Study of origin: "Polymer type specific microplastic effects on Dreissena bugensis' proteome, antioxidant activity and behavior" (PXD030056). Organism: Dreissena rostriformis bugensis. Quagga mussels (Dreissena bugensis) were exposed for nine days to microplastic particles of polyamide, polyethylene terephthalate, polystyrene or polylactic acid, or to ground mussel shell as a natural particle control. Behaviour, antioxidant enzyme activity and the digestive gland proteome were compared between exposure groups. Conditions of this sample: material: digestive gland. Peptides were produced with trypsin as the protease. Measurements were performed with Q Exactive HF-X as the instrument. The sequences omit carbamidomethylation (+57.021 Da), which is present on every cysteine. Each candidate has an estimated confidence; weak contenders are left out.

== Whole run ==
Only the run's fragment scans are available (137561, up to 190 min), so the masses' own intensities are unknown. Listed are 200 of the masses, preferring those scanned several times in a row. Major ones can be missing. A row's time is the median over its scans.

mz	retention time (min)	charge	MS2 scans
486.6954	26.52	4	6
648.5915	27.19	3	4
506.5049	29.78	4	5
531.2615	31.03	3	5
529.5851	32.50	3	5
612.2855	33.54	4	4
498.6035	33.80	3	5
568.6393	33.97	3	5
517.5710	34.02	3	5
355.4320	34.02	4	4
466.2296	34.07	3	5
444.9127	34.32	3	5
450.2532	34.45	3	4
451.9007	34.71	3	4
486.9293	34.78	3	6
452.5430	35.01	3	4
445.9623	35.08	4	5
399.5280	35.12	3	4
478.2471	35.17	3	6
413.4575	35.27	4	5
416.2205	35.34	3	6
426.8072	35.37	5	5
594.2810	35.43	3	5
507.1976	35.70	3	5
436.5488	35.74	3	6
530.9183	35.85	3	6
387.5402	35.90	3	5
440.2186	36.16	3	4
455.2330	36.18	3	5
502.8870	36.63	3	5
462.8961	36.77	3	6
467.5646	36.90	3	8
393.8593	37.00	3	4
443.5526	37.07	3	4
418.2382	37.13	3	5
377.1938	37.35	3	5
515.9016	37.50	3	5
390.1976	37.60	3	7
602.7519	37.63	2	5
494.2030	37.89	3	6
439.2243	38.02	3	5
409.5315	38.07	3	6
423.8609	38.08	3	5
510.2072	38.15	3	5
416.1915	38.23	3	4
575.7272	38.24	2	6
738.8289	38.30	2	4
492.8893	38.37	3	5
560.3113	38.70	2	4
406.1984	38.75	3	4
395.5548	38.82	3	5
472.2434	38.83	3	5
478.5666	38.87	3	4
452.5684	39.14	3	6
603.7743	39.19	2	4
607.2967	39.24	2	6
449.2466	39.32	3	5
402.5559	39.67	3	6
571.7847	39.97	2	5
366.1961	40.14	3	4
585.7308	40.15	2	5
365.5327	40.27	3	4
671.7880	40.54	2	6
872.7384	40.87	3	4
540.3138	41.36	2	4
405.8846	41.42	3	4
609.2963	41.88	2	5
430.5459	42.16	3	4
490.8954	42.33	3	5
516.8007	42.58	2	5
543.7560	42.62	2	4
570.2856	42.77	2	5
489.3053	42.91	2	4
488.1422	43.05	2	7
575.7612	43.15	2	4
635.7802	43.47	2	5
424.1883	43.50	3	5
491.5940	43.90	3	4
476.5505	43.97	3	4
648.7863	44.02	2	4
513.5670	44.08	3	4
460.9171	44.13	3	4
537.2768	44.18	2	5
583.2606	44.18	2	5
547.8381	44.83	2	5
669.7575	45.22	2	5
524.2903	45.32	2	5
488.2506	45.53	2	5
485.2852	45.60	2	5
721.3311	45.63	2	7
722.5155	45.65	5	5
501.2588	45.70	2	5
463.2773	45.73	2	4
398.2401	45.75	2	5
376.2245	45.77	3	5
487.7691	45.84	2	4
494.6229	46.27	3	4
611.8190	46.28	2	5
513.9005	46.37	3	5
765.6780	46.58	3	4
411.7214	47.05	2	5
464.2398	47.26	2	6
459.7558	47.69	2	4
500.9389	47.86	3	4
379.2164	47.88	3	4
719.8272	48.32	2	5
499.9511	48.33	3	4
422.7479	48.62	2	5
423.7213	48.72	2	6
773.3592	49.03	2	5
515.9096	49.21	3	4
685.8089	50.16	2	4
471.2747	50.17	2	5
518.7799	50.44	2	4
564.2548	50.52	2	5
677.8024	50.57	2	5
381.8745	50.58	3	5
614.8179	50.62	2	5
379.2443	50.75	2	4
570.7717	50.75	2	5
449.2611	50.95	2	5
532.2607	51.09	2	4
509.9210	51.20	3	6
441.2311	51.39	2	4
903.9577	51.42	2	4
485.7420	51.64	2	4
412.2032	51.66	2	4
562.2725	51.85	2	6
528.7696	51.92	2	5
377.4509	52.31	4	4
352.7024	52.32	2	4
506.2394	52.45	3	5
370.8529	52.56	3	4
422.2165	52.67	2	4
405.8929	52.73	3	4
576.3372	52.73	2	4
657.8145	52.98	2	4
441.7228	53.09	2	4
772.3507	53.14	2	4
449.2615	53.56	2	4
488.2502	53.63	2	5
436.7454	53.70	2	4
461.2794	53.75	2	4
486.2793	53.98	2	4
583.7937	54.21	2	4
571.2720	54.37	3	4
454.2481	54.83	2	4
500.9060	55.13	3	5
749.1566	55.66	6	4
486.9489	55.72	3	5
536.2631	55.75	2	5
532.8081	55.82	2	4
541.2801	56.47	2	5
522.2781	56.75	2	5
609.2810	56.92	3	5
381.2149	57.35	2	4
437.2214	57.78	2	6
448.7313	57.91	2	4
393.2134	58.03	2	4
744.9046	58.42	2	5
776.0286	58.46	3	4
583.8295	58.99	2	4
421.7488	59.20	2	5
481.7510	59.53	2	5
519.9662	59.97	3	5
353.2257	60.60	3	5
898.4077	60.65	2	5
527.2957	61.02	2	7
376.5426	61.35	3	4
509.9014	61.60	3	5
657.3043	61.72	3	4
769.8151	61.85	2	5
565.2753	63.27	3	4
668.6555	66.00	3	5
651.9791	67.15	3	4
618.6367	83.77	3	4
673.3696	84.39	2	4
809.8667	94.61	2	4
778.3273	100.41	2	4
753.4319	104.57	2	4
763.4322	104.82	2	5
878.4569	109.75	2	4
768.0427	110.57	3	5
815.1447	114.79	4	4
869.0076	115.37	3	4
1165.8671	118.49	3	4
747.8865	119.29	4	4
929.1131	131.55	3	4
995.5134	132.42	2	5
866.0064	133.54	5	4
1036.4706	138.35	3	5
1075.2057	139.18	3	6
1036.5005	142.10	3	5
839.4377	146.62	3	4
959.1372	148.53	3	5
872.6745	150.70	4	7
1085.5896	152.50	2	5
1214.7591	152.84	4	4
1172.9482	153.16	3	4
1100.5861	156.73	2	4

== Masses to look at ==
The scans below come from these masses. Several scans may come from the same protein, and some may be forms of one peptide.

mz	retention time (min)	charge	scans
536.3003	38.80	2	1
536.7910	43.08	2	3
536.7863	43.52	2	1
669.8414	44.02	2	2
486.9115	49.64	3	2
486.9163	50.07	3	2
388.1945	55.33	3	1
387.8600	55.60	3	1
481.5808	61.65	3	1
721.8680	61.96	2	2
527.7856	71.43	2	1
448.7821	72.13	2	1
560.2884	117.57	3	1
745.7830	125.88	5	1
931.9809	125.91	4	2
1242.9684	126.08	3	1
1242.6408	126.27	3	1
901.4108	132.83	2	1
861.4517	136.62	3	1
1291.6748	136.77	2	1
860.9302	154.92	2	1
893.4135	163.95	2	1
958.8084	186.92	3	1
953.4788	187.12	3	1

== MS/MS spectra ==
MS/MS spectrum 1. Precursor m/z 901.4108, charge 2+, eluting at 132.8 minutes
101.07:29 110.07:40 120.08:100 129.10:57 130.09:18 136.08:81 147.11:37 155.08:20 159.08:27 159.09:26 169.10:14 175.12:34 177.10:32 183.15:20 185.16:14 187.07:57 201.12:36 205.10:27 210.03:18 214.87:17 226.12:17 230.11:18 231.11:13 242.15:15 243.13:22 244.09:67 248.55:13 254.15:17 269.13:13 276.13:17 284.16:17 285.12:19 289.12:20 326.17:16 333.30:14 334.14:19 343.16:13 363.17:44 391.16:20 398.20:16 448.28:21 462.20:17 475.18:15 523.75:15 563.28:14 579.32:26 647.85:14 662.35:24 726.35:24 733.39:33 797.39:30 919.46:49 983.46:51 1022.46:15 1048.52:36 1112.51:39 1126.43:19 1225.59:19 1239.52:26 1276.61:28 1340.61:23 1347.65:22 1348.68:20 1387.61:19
Interpreted peaks:
147.11  y1 +K
448.28  y4 +STI
579.32  y5 +M
726.35  y6 +M[+15.9949]
797.39  y7 +A
983.46  y8 +W
1112.51  y9 +E
1225.59  y10 +L
1340.61  y11 +D
187.07  b2 +GE
244.09  b3 +G
391.16  b4 +F
462.20  b5 +A
129.10  y1-H2O
130.09  y1-NH3
662.35  y6-CH4SO
733.39  y7-CH4SO
1048.52  y9-CH4SO
159.08  a2
363.17  a4
276.13  internal GFA
334.14  internal EGF
120.08  immonium F
159.09  immonium W
Candidate: GEGFADLEWAM[+15.9949]MSTIK (confidence 0.95)

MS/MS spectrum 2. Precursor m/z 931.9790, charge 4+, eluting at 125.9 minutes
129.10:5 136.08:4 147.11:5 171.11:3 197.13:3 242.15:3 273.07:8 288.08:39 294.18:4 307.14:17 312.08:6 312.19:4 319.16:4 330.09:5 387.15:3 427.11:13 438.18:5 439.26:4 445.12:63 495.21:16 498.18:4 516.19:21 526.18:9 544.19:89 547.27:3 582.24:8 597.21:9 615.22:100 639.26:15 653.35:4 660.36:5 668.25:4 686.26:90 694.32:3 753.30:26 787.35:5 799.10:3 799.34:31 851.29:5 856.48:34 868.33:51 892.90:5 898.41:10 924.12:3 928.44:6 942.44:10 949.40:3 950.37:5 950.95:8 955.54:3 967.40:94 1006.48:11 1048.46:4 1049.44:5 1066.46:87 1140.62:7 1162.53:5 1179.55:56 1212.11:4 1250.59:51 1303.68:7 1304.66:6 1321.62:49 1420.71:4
Interpreted peaks:
147.11  y1 +K
319.16  y3 +DG
547.27  y5 +EV
660.36  y6 +L
856.48  y8 +PV
955.54  y9 +V
1140.62  y11 +GQ
1303.68  y12 +Y
694.32  b11++
787.35  b12++ +W
892.90  b14++ +PN
942.44  b15++ +V
1006.48  b16++ +K
924.12  b23+++
129.10  y1-H2O
136.08  immonium Y
Candidate: DFEDNRIPRDEWPNVKPTLVYGQVPVLEVDGK (confidence 0.90)

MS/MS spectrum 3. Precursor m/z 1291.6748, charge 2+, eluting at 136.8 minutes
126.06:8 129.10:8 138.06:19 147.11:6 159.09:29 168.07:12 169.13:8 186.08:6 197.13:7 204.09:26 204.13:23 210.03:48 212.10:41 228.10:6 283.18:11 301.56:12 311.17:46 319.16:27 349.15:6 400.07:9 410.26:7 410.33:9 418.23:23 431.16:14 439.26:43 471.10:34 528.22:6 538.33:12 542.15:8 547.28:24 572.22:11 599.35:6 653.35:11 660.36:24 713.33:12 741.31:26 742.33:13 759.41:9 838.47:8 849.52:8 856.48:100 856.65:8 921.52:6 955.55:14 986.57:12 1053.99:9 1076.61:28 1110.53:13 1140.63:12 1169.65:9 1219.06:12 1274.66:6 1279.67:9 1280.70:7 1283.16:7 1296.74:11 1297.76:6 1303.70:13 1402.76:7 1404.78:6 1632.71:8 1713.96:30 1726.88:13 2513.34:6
Compared with scan 2, the neutral mass is about 1142.55 Da lighter. Recurring here: that scan's y1, y3, y5, y6, y8, y9, y11 and y12.
Interpreted peaks:
147.11  y1 +K
204.13  y2 +G
319.16  y3 +D
418.23  y4 +V
547.28  y5 +E
660.36  y6 +L
759.41  y7 +V
856.48  y8 +P
955.55  y9 +V
1140.63  y11 +GQ
1303.70  y12 +Y
1402.76  y13 +V
1713.96  y16 +PTL
921.52  y17++ +K
1076.61  y20++ +PNV
1169.65  y21++ +W
431.16  b3 +DEW
528.22  b4 +P
741.31  b6 +NV
1279.67  b11
1726.88  b15
129.10  y1-H2O
838.47  y8-H2O
713.33  a6
1283.16  precursor-NH3++
169.13  internal VP-CO
197.13  internal VP
212.10  internal PN
311.17  internal PNV
349.15  internal YGQ
538.33  internal PVLEV
653.35  internal PVLEVD
159.09  immonium W
Candidate: DEWPNVKPTLVYGQVPVLEVDGK (confidence 0.99)

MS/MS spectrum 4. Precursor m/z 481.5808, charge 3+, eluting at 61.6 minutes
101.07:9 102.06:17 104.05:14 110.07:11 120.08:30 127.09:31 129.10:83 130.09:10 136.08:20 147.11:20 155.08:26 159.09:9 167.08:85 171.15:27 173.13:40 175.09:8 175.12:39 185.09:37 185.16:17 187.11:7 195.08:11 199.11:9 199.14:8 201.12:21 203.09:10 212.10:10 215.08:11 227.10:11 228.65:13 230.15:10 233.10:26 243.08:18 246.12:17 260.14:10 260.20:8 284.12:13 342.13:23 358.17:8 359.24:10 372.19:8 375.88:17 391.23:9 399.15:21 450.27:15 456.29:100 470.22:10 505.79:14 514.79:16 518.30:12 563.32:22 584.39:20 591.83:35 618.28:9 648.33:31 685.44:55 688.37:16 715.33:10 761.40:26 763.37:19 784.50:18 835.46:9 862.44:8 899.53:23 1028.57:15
Interpreted peaks: no ion series assigned
Candidate: none found

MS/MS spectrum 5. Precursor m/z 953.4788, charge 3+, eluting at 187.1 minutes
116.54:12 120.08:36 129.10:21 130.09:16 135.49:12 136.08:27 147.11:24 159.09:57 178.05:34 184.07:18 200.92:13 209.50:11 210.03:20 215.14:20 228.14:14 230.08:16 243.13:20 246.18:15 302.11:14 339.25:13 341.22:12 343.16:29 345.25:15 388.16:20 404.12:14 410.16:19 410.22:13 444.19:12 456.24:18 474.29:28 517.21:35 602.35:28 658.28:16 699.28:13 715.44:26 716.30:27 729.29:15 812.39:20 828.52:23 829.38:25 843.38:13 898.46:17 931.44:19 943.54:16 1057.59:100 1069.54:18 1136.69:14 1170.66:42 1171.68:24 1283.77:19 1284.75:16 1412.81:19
Interpreted peaks:
147.11  y1 +K
246.18  y2 +V
345.25  y3 +V
474.29  y4 +E
602.35  y5 +Q
715.44  y6 +I
828.52  y7 +L
943.54  y8 +D
1057.59  y9 +N
1170.66  y10 +I
1283.77  y11 +L
1412.81  y12 +E
388.16  b3 +NSW
517.21  b4 +E
716.30  b6 +QA
829.38  b7 +L
129.10  y1-H2O
130.09  y1-NH3
184.07  b2-H2O
699.28  b6-NH3
215.14  internal TL
228.14  internal IN
230.08  internal ND
243.13  internal LE
341.22  internal LIN
343.16  internal IND
404.12  internal CDQ
444.19  internal WEQ
456.24  internal LIND
159.09  immonium W
Candidate: NSWEQALCDQTLELINDLIQEVVK (confidence 0.99)

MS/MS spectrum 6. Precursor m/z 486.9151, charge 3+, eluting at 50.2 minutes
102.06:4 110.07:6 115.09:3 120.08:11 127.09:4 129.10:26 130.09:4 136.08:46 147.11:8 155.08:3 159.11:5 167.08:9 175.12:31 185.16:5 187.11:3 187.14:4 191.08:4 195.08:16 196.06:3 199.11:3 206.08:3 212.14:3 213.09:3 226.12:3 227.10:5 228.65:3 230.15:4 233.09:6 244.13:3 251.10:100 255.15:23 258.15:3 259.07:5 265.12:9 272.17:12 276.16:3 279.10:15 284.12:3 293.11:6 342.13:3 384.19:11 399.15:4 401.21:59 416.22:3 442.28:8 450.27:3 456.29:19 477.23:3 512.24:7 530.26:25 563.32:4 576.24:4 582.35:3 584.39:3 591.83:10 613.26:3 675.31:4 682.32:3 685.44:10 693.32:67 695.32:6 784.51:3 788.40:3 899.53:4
Interpreted peaks: no ion series assigned
Candidate: unidentified

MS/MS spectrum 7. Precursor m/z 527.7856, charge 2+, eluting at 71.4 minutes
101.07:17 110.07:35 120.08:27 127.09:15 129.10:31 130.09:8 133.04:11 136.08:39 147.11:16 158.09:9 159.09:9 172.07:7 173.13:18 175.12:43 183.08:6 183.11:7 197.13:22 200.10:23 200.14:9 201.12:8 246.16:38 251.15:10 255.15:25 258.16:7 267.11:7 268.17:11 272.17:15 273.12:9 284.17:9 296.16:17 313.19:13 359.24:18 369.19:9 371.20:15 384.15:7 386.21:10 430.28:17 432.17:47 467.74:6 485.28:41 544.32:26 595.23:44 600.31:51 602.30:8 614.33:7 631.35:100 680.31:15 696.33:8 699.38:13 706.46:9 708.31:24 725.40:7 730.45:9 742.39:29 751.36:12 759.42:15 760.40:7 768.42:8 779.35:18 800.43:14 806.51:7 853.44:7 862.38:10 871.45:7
Interpreted peaks:
175.12  y1 +R
246.16  y2 +A
359.24  y3 +I
430.28  y4 +A
544.32  y5 +N
631.35  y6 +S
759.42  y7 +Q
296.16  b3 +[-17.0265]-QLA
696.33  b7
158.09  y1-NH3
614.33  y6-NH3
742.39  y7-NH3
371.20  y7-H2O++
197.13  a2
268.17  a3
273.12  internal SNA
313.19  internal LAQ
101.07  immonium Q
Candidate: [-17.0265]-QLAQSNAIAR (confidence 0.99)

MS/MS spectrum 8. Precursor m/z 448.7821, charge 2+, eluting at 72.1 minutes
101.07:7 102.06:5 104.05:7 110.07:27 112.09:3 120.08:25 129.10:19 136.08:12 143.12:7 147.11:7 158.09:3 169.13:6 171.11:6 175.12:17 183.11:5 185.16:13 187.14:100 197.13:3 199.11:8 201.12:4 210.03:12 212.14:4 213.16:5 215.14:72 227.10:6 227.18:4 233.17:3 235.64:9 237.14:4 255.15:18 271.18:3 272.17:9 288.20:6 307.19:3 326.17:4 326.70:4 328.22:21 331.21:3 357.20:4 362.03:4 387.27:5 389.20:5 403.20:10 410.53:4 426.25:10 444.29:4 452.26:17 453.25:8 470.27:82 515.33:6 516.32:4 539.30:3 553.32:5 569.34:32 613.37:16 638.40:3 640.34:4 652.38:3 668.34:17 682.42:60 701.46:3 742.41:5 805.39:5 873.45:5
Interpreted peaks:
175.12  y1 +R
272.17  y2 +P
470.27  y4 +PT
235.64  y4++
569.34  y5 +V
682.42  y6 +L
215.14  b2 +TL
328.22  b3 +L
158.09  y1-NH3
255.15  y2-NH3
452.26  y4-H2O
197.13  b2-H2O
187.14  a2
171.11  internal PT-CO
185.16  internal LV-CO
199.11  internal PT
213.16  internal LV
227.18  internal LL
112.09  immonium R-NH3
Candidate: TLLVPTPR (confidence 0.75)

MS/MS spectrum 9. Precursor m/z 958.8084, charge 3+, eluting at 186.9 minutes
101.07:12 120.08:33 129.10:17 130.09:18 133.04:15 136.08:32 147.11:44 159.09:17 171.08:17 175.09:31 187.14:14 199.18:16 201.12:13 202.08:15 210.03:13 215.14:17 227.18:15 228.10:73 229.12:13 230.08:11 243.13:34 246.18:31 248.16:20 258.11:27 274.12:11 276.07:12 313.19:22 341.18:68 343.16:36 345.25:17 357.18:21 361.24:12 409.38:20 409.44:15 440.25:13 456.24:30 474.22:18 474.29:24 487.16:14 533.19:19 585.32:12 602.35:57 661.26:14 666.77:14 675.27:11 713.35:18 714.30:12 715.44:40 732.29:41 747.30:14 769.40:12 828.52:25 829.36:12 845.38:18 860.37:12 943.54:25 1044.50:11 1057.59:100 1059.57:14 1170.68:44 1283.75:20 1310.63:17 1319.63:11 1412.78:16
Against scan 5, the neutral mass is about 15.99 Da heavier. The peaks in common include that scan's y4, y5, y6, y7, y8, y9, y10 and y11. Moved by the same mass: scan 5's b4 to 533.19, b6 to 732.29, b7 to 845.38.
Interpreted peaks:
147.11  y1 +K
246.18  y2 +V
345.25  y3 +V
474.29  y4 +E
602.35  y5 +Q
715.44  y6 +I
828.52  y7 +L
943.54  y8 +D
1057.59  y9 +N
1170.68  y10 +I
1283.75  y11 +L
1412.78  y12 +E
202.08  b2 +NS
533.19  b4 +W[+15.9949]E
661.26  b5 +Q
732.29  b6 +A
845.38  b7 +L
129.10  y1-H2O
130.09  y1-NH3
585.32  y5-NH3
714.30  b6-H2O
187.14  internal TL-CO
199.18  internal LI-CO
201.12  internal DL-CO
215.14  internal TL
227.18  internal LI
229.12  internal DL
230.08  internal ND
243.13  internal LE
258.11  internal EQ
274.12  internal LC
276.07  internal CD
313.19  internal QAL
343.16  internal IND
357.18  internal QEV
456.24  internal LIND
101.07  immonium Q
133.04  immonium C(cam)
159.09  immonium W
Candidate: NSW[+15.9949]EQALCDQTLELINDLIQEVVK (confidence 0.70)

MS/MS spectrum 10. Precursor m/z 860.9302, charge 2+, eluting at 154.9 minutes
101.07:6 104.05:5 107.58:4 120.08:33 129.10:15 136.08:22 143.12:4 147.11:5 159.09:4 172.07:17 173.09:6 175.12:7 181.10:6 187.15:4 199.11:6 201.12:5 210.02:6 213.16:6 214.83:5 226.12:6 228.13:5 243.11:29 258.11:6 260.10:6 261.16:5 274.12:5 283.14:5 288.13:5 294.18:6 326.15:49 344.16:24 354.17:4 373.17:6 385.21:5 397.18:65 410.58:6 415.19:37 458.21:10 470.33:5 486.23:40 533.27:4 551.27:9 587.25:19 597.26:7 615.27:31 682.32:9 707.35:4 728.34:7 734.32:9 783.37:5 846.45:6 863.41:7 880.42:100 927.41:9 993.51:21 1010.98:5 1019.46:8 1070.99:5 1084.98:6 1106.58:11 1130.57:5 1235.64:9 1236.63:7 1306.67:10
Interpreted peaks:
147.11  y1 +K
294.18  y2 +F
682.32  y5 +MQE
783.37  y6 +T
880.42  y7 +P
993.51  y8 +I
1106.58  y9 +L
1235.64  y10 +E
1306.67  y11 +A
172.07  b2 +[+43.0058]-GA
243.11  b3 +A
344.16  b4 +T
415.19  b5 +A
486.23  b6 +A
615.27  b7 +E
129.10  y1-H2O
533.27  y4-H2O
326.15  b4-H2O
397.18  b5-H2O
597.26  b7-H2O
173.09  internal AT
181.10  internal PT-H2O
199.11  internal PT
258.11  internal QE
260.10  internal MQ
373.17  internal TAAE
385.21  internal AAEL
458.21  internal PTMQ
587.25  internal PTMQE
734.32  internal PTMQEF
101.07  immonium Q
104.05  immonium M
120.08  immonium F
Candidate: [+43.0058]-GAATAAELIPTMQEFK (confidence 0.90)

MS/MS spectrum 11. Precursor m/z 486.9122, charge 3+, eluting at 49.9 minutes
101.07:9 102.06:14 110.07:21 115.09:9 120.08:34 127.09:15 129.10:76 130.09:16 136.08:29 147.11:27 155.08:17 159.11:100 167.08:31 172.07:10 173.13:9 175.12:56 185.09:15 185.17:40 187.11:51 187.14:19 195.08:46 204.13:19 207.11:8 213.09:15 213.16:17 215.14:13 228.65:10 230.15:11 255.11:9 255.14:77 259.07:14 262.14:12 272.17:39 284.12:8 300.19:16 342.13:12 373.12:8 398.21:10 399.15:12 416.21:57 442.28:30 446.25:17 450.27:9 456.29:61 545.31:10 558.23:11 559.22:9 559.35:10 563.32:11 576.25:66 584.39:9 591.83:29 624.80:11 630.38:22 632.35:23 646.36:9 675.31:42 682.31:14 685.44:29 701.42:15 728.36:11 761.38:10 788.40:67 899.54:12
Interpreted peaks: no ion series assigned
Candidate: no peptide assigned

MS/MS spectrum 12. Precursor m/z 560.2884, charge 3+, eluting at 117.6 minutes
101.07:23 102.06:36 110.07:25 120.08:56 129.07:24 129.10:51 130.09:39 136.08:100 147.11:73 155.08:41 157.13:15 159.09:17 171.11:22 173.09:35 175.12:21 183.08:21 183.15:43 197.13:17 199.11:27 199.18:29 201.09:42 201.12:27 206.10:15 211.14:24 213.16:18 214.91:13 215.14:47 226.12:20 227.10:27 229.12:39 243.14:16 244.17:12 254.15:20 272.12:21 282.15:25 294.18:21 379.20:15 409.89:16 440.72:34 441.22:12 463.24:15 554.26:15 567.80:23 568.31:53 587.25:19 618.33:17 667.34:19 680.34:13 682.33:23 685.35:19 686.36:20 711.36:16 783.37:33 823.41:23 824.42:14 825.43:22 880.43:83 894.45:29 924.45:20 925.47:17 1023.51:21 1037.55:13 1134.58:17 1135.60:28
Interpreted peaks:
147.11  y1 +K
294.18  y2 +F
682.33  y5 +MQE
783.37  y6 +T
880.43  y7 +P
440.72  y7++
618.33  y10++ +ELI
129.07  b2 +GA
685.35  b8
129.10  y1-H2O
130.09  y1-NH3
554.26  b7-H2O
667.34  b8-H2O
101.07  a2
272.12  internal AAE
587.25  internal PTMQE
102.06  immonium E
120.08  immonium F
686.36  b8 isotope
Candidate: GAATAAELIPTMQEFK at M+1 (confidence 0.99)

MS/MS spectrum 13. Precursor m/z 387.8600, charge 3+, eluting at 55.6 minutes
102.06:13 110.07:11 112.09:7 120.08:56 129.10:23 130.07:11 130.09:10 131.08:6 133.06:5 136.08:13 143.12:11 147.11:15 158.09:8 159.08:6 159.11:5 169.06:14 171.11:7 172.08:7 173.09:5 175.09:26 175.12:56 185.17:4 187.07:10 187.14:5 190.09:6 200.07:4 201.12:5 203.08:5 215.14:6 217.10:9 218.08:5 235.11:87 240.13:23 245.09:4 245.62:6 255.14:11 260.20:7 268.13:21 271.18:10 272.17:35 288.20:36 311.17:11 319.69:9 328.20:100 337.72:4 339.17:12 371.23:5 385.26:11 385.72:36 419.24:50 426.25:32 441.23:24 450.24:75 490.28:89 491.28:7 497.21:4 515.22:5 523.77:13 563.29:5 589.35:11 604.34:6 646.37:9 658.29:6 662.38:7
Interpreted peaks:
175.12  y1 +R
272.17  y2 +P
385.26  y3 +I
328.20  y5++ +NR
385.72  y6++ +D
450.24  y7++ +E
523.77  y8++ +F
158.09  y1-NH3
255.14  y2-NH3
319.69  y5-NH3++
441.23  y7-H2O++
245.09  b2-H2O
235.11  a2
515.22  internal EDNR
102.06  immonium E
112.09  immonium R-NH3
120.08  immonium F
Candidate: DFEDNRIPR (confidence 0.99)

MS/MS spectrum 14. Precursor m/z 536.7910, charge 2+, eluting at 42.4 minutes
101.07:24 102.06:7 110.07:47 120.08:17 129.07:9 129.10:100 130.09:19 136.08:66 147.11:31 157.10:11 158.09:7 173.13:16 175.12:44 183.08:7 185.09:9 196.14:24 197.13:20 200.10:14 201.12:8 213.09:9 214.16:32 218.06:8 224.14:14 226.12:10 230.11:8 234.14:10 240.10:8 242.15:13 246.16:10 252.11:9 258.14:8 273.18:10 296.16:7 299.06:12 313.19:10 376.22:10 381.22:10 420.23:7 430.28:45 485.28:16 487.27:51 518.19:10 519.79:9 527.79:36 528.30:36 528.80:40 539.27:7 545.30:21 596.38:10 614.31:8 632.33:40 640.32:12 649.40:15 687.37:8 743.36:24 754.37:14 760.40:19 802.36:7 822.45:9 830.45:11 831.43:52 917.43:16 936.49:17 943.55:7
Compared with scan 7, this peptide measures about 18.01 Da heavier. Recurring here: scan 7's y1, y2 and y4.
Interpreted peaks:
175.12  y1 +R
246.16  y2 +A
430.28  y4 +AI
545.30  y5 +N[+0.9840]
632.33  y6 +S
760.40  y7 +Q
831.43  y8 +A
242.15  b2 +QL
313.19  b3 +A
158.09  y1-NH3
224.14  b2-H2O
296.16  b3-NH3
101.07  a1
214.16  a2
527.79  precursor-H2O++
Candidate: QLAQSN[+0.9840]AIAR (confidence 0.99)

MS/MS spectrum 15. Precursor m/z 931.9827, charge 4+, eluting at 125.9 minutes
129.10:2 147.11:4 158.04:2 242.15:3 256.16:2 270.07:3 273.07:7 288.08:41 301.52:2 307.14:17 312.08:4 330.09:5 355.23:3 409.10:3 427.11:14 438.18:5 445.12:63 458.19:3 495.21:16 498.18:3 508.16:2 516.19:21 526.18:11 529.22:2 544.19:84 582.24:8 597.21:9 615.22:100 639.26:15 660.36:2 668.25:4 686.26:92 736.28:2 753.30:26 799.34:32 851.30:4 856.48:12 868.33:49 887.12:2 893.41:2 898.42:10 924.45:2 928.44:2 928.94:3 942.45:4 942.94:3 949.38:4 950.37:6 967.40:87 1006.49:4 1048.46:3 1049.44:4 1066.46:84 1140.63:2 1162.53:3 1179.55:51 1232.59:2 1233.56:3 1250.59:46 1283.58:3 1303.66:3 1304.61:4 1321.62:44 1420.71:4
The same precursor as scan 2 and at about the same time. Recurring here: that scan's b15++, b16++, y1, y6, y8 and y11.
Interpreted peaks:
147.11  y1 +K
660.36  y6
856.48  y8 +PV
1140.63  y11 +GQV
942.45  b15++
1006.49  b16++ +K
129.10  y1-H2O
Candidate: DFEDNRIPRDEWPNVKPTLVYGQVPVLEVDGK (confidence 0.60)

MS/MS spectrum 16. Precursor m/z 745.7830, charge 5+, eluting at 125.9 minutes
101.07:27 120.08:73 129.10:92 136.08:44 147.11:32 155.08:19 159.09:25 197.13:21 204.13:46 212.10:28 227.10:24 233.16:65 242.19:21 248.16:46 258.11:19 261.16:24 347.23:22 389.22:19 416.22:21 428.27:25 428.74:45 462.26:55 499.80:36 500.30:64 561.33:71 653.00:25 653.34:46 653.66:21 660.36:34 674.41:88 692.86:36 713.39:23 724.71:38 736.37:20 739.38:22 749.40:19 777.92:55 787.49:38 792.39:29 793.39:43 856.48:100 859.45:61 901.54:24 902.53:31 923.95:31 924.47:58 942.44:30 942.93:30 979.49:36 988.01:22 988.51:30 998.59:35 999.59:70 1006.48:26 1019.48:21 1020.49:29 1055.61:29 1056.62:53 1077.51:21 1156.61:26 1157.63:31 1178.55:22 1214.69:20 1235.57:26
Same neutral mass as scan 2, in a different charge state and at about the same time. Recurring here: that scan's b15++, b16++, y1, y6 and y8.
Interpreted peaks:
147.11  y1 +K
204.13  y2 +G
660.36  y6
856.48  y8 +PV
428.74  y8++
942.44  b15++
1006.48  b16++ +K
129.10  y1-H2O
101.07  immonium Q
120.08  immonium F
136.08  immonium Y
159.09  immonium W
Candidate: DFEDNRIPRDEWPNVKPTLVYGQVPVLEVDGK (confidence 0.60)

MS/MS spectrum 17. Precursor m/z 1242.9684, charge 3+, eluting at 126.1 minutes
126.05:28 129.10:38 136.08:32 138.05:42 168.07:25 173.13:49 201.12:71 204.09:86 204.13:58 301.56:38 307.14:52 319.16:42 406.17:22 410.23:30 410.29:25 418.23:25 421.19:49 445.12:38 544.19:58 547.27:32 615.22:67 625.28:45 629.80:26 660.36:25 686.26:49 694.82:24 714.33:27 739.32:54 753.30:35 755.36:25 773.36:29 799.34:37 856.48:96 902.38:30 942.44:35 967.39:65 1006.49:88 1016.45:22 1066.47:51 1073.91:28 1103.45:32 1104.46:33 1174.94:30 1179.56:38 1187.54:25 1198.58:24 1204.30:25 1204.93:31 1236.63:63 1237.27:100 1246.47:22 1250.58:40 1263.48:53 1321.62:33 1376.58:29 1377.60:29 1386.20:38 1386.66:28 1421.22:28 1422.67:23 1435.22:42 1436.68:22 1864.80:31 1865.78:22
Interpreted peaks:
204.13  y2 +GK
319.16  y3 +D
418.23  y4 +V
547.27  y5 +E
660.36  y6 +L
856.48  y8 +PV
629.80  b10++
942.44  b15++
1006.49  b16++ +K
1435.22  b24++
129.10  y1-H2O
1236.63  precursor-NH3+++
136.08  immonium Y
Candidate: DFEDNRIPRDEWPNVKPTLVYGQVPVLEVDGK at M+2 (confidence 0.85)

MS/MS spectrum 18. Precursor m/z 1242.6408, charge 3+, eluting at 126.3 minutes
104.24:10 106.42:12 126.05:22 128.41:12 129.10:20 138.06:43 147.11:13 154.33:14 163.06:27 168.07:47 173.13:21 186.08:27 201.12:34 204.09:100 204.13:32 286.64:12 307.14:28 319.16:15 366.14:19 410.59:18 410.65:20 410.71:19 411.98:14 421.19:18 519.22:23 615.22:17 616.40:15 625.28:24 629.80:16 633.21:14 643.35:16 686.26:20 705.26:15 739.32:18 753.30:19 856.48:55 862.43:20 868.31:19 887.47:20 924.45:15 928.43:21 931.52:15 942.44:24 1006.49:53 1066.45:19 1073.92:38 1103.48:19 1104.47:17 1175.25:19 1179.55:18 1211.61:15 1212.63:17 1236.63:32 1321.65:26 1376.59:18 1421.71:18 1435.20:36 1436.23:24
Interpreted peaks:
147.11  y1 +K
204.13  y2 +G
319.16  y3 +D
856.48  y8
629.80  b10++
942.44  b15++
1006.49  b16++ +K
1211.61  b20++
1321.65  b22++ +YG
1435.20  b24++ +QV
129.10  y1-H2O
643.35  y12-H2O++
1236.63  precursor-NH3+++
Candidate: DFEDNRIPRDEWPNVKPTLVYGQVPVLEVDGK at M+1 (confidence 0.90)

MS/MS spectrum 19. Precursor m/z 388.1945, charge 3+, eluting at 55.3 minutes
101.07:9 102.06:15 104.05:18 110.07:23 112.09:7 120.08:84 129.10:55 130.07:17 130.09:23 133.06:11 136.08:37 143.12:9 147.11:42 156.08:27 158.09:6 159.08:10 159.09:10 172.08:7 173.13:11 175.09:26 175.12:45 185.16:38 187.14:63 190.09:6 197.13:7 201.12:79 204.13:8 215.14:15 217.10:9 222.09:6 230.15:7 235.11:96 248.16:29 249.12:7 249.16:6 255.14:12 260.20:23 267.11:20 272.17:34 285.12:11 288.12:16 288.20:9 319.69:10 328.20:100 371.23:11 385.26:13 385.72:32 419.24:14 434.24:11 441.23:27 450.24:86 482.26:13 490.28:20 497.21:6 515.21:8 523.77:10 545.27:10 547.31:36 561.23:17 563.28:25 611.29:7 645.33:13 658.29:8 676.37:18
Interpreted peaks:
175.12  y1 +R
272.17  y2 +P
385.26  y3 +I
328.20  y5++ +NR
385.72  y6++ +D
450.24  y7++ +E
523.77  y8++ +F
158.09  y1-NH3
255.14  y2-NH3
319.69  y5-NH3++
441.23  y7-H2O++
235.11  a2
102.06  immonium E
112.09  immonium R-NH3
120.08  immonium F
Candidate: DFEDNRIPR at M+1 (confidence 0.99)

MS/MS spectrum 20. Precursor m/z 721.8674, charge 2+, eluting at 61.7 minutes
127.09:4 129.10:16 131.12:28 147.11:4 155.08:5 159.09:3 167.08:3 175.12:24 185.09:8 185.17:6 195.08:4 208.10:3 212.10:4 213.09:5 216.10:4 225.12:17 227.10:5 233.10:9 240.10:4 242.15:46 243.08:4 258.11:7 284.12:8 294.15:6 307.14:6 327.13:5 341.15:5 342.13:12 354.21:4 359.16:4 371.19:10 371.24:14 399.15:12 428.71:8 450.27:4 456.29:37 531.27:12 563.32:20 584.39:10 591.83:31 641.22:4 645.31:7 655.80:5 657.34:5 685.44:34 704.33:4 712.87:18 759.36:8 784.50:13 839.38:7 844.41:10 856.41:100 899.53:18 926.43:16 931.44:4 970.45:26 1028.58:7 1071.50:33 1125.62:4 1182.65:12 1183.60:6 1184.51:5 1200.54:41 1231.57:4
Interpreted peaks: no ion series assigned
Candidate: not identified

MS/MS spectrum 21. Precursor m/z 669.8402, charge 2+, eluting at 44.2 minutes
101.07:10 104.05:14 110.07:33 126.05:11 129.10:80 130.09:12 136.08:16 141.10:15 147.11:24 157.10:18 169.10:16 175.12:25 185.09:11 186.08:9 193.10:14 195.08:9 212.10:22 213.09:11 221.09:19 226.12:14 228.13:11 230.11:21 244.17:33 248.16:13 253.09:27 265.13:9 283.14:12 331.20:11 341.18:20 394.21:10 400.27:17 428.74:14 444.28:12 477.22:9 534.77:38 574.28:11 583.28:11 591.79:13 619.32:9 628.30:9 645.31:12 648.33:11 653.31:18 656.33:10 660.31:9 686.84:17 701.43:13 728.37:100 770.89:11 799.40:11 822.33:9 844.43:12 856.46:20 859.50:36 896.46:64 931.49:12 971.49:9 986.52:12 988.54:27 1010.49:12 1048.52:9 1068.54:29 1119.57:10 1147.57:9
Interpreted peaks:
175.12  y1 +R
728.37  y6
856.46  y7 +K
428.74  y7++
971.49  y8 +D
1068.54  y9 +P
534.77  y9++
591.79  y10++ +N
157.10  b1 +[+43.0058]-I
583.28  y10-NH3++
129.10  a1
341.18  internal PDK
101.07  immonium Q
Candidate: [+43.0058]-INPDKPQEQAR (confidence 0.85)

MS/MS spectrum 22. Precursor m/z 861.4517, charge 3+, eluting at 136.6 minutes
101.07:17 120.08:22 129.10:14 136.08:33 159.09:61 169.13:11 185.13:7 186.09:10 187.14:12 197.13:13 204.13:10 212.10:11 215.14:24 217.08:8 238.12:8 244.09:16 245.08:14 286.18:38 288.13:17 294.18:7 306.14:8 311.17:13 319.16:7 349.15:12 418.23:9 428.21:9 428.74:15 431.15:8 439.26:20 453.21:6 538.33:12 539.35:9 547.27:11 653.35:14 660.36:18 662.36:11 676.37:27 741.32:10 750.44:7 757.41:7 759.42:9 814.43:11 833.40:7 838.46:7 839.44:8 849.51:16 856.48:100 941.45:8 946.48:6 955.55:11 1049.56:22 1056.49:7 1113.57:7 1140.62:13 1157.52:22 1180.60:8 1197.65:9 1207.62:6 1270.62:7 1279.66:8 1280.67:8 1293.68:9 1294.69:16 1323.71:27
The same neutral mass as scan 3, at another charge and at about the same time. The peaks in common include scan 3's y3, y4, y5, y6, y7, y8, y9 and y11.
Interpreted peaks:
204.13  y2 +GK
319.16  y3 +D
418.23  y4 +V
547.27  y5 +E
660.36  y6 +L
759.42  y7 +V
856.48  y8 +P
428.74  y8++
955.55  y9 +V
1140.62  y11 +GQ
245.08  b2 +DE
431.15  b3 +W
741.32  b6 +PNV
1180.60  b10
1279.66  b11 +V
129.10  y1-H2O
838.46  y8-H2O
217.08  a2
311.17  internal PNV
349.15  internal YGQ
538.33  internal PVLEV
653.35  internal PVLEVD
101.07  immonium Q
136.08  immonium Y
159.09  immonium W
1280.67  b11 isotope
Candidate: DEWPNVKPTLVYGQVPVLEVDGK (confidence 0.99)

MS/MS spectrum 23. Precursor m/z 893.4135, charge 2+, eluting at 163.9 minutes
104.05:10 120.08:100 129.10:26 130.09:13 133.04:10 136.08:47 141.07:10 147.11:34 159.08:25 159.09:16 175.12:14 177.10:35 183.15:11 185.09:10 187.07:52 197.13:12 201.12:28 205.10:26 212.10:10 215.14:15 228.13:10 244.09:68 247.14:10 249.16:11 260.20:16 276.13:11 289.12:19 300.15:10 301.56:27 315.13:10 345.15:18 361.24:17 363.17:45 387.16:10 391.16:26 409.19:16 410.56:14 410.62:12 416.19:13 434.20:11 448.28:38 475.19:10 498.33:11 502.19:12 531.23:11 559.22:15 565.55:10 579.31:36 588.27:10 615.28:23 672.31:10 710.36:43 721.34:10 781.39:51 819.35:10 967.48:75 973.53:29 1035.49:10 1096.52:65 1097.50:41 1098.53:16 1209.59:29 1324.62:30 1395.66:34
Compared with scan 1, the neutral mass is about 15.99 Da lighter. Shared peaks include that scan's b2, b3, b4, y1, y4 and y5. Moved by the same mass: scan 1's y6 to 710.36, y7 to 781.39, y8 to 967.48, y9 to 1096.52, y10 to 1209.59.
Interpreted peaks:
147.11  y1 +K
260.20  y2 +I
361.24  y3 +T
448.28  y4 +S
579.31  y5 +M
710.36  y6 +M
781.39  y7 +A
967.48  y8 +W
1096.52  y9 +E
1209.59  y10 +L
1324.62  y11 +D
1395.66  y12 +A
187.07  b2 +GE
244.09  b3 +G
391.16  b4 +F
819.35  b8
129.10  y1-H2O
130.09  y1-NH3
559.22  b6-H2O
672.31  b7-H2O
159.08  a2
363.17  a4
177.10  internal GF-CO
205.10  internal GF
215.14  internal TI
276.13  internal GFA
300.15  internal ADL
387.16  internal EWA
104.05  immonium M
120.08  immonium F
159.09  immonium W
Candidate: GEGFADLEWAMMSTIK (confidence 0.99)

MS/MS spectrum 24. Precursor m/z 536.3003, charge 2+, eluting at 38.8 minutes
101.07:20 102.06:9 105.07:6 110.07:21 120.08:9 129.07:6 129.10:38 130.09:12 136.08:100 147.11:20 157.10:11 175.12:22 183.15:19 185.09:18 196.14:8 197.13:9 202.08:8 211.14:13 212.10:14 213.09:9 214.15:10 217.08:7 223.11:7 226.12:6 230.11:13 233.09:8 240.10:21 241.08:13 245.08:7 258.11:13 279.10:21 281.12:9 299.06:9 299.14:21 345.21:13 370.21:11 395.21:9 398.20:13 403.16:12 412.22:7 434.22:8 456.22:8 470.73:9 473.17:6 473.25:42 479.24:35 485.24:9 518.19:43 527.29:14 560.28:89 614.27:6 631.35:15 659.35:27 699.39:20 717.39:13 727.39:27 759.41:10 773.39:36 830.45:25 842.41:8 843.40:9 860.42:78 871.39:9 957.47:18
Compared with scan 14, this peptide measures about 0.98 Da lighter. The peaks in common include scan 14's y1. Shifted by that mass: scan 14's y6 to 631.35, y7 to 759.41, y8 to 830.45.
Interpreted peaks:
175.12  y1 +R
631.35  y6
759.41  y7 +Q
830.45  y8 +A
101.07  a1
214.15  a2
527.29  precursor-H2O++
Candidate: QLAQSNAIAR (confidence 0.90)

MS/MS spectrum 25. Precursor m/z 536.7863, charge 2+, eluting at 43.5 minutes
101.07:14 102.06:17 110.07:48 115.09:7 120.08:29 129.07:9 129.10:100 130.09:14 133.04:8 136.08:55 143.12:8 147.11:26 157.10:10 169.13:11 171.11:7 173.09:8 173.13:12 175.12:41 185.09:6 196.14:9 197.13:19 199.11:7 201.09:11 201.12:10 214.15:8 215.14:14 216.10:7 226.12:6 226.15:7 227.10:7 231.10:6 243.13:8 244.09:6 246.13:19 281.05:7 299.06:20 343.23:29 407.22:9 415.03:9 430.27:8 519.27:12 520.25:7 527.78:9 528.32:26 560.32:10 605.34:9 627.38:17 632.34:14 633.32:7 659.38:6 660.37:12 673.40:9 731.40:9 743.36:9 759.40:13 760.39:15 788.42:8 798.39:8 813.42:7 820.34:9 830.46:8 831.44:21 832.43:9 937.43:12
The same precursor as scan 14. Recurring here: scan 14's y1, y4, y6, y7 and y8.
Interpreted peaks:
175.12  y1 +R
430.27  y4 +AIA
632.34  y6 +SN[+0.9840]
760.39  y7 +Q
831.44  y8 +A
813.42  y8-H2O
407.22  y8-H2O++
101.07  a1
214.15  a2
527.78  precursor-H2O++
Candidate: QLAQSN[+0.9840]AIAR (confidence 0.85)

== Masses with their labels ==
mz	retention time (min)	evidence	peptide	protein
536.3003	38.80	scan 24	QLAQSNAIAR	Glutathione S-transferase (A0A9D4EGZ5)
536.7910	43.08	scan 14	QLAQSN[+0.9840]AIAR	Glutathione S-transferase (A0A9D4EGZ5)
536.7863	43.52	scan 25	QLAQSN[+0.9840]AIAR	Glutathione S-transferase (A0A9D4EGZ5)
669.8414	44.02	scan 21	[+43.0058]-INPDKPQEQAR	Methenyltetrahydrofolate synthase domain-containing protein (A0A9D3Z3N2)
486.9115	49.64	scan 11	unlabelled	-
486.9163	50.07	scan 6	unlabelled	-
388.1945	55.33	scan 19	DFEDNRIPR at M+1	Glutathione S-transferase (A0A9D4EGZ5)
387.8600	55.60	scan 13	DFEDNRIPR	Glutathione S-transferase (A0A9D4EGZ5)
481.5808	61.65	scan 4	unlabelled	-
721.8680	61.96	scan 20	unlabelled	-
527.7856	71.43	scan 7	[-17.0265]-QLAQSNAIAR	Glutathione S-transferase (A0A9D4EGZ5)
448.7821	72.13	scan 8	TLLVPTPR (uncertain)	Methenyltetrahydrofolate synthase domain-containing protein (A0A9D3Z3N2), if the peptide is right
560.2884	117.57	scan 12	GAATAAELIPTMQEFK at M+1	Methenyltetrahydrofolate synthase domain-containing protein (A0A9D3Z3N2)
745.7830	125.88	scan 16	DFEDNRIPRDEWPNVKPTLVYGQVPVLEVDGK (uncertain)	Glutathione S-transferase (A0A9D4EGZ5), if the peptide is right
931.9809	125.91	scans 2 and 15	DFEDNRIPRDEWPNVKPTLVYGQVPVLEVDGK	Glutathione S-transferase (A0A9D4EGZ5)
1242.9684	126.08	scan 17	DFEDNRIPRDEWPNVKPTLVYGQVPVLEVDGK at M+2	Glutathione S-transferase (A0A9D4EGZ5)
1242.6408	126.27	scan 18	DFEDNRIPRDEWPNVKPTLVYGQVPVLEVDGK at M+1	Glutathione S-transferase (A0A9D4EGZ5)
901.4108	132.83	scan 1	GEGFADLEWAM[+15.9949]MSTIK	Methenyltetrahydrofolate synthase domain-containing protein (A0A9D3Z3N2)
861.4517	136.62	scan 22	DEWPNVKPTLVYGQVPVLEVDGK	Glutathione S-transferase (A0A9D4EGZ5)
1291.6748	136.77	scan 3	DEWPNVKPTLVYGQVPVLEVDGK	Glutathione S-transferase (A0A9D4EGZ5)
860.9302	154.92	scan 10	[+43.0058]-GAATAAELIPTMQEFK	Methenyltetrahydrofolate synthase domain-containing protein (A0A9D3Z3N2)
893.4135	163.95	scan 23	GEGFADLEWAMMSTIK	Methenyltetrahydrofolate synthase domain-containing protein (A0A9D3Z3N2)
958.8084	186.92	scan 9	NSW[+15.9949]EQALCDQTLELINDLIQEVVK (uncertain)	Glutathione S-transferase (A0A9D4EGZ5), if the peptide is right
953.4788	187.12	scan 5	NSWEQALCDQTLELINDLIQEVVK	Glutathione S-transferase (A0A9D4EGZ5)

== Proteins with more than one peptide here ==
- Scans 1, 10, 12, 21 and 23: 3 peptides of Methenyltetrahydrofolate synthase domain-containing protein (DPMN_070751, A0A9D3Z3N2, Dreissena polymorpha). These scans cover residues 79-94, 101-111 and 191-206 of its 326 residues. Scan 8 may belong here too.
- Scans 2, 3, 5, 7, 13, 14, 17, 18, 19, 22, 24 and 25: 5 peptides of Glutathione S-transferase (DPMN_179411, A0A9D4EGZ5, Dreissena polymorpha). These scans cover residues 28-69 and 81-104 of its 203 residues. Scans 9, 15 and 16 may belong here too.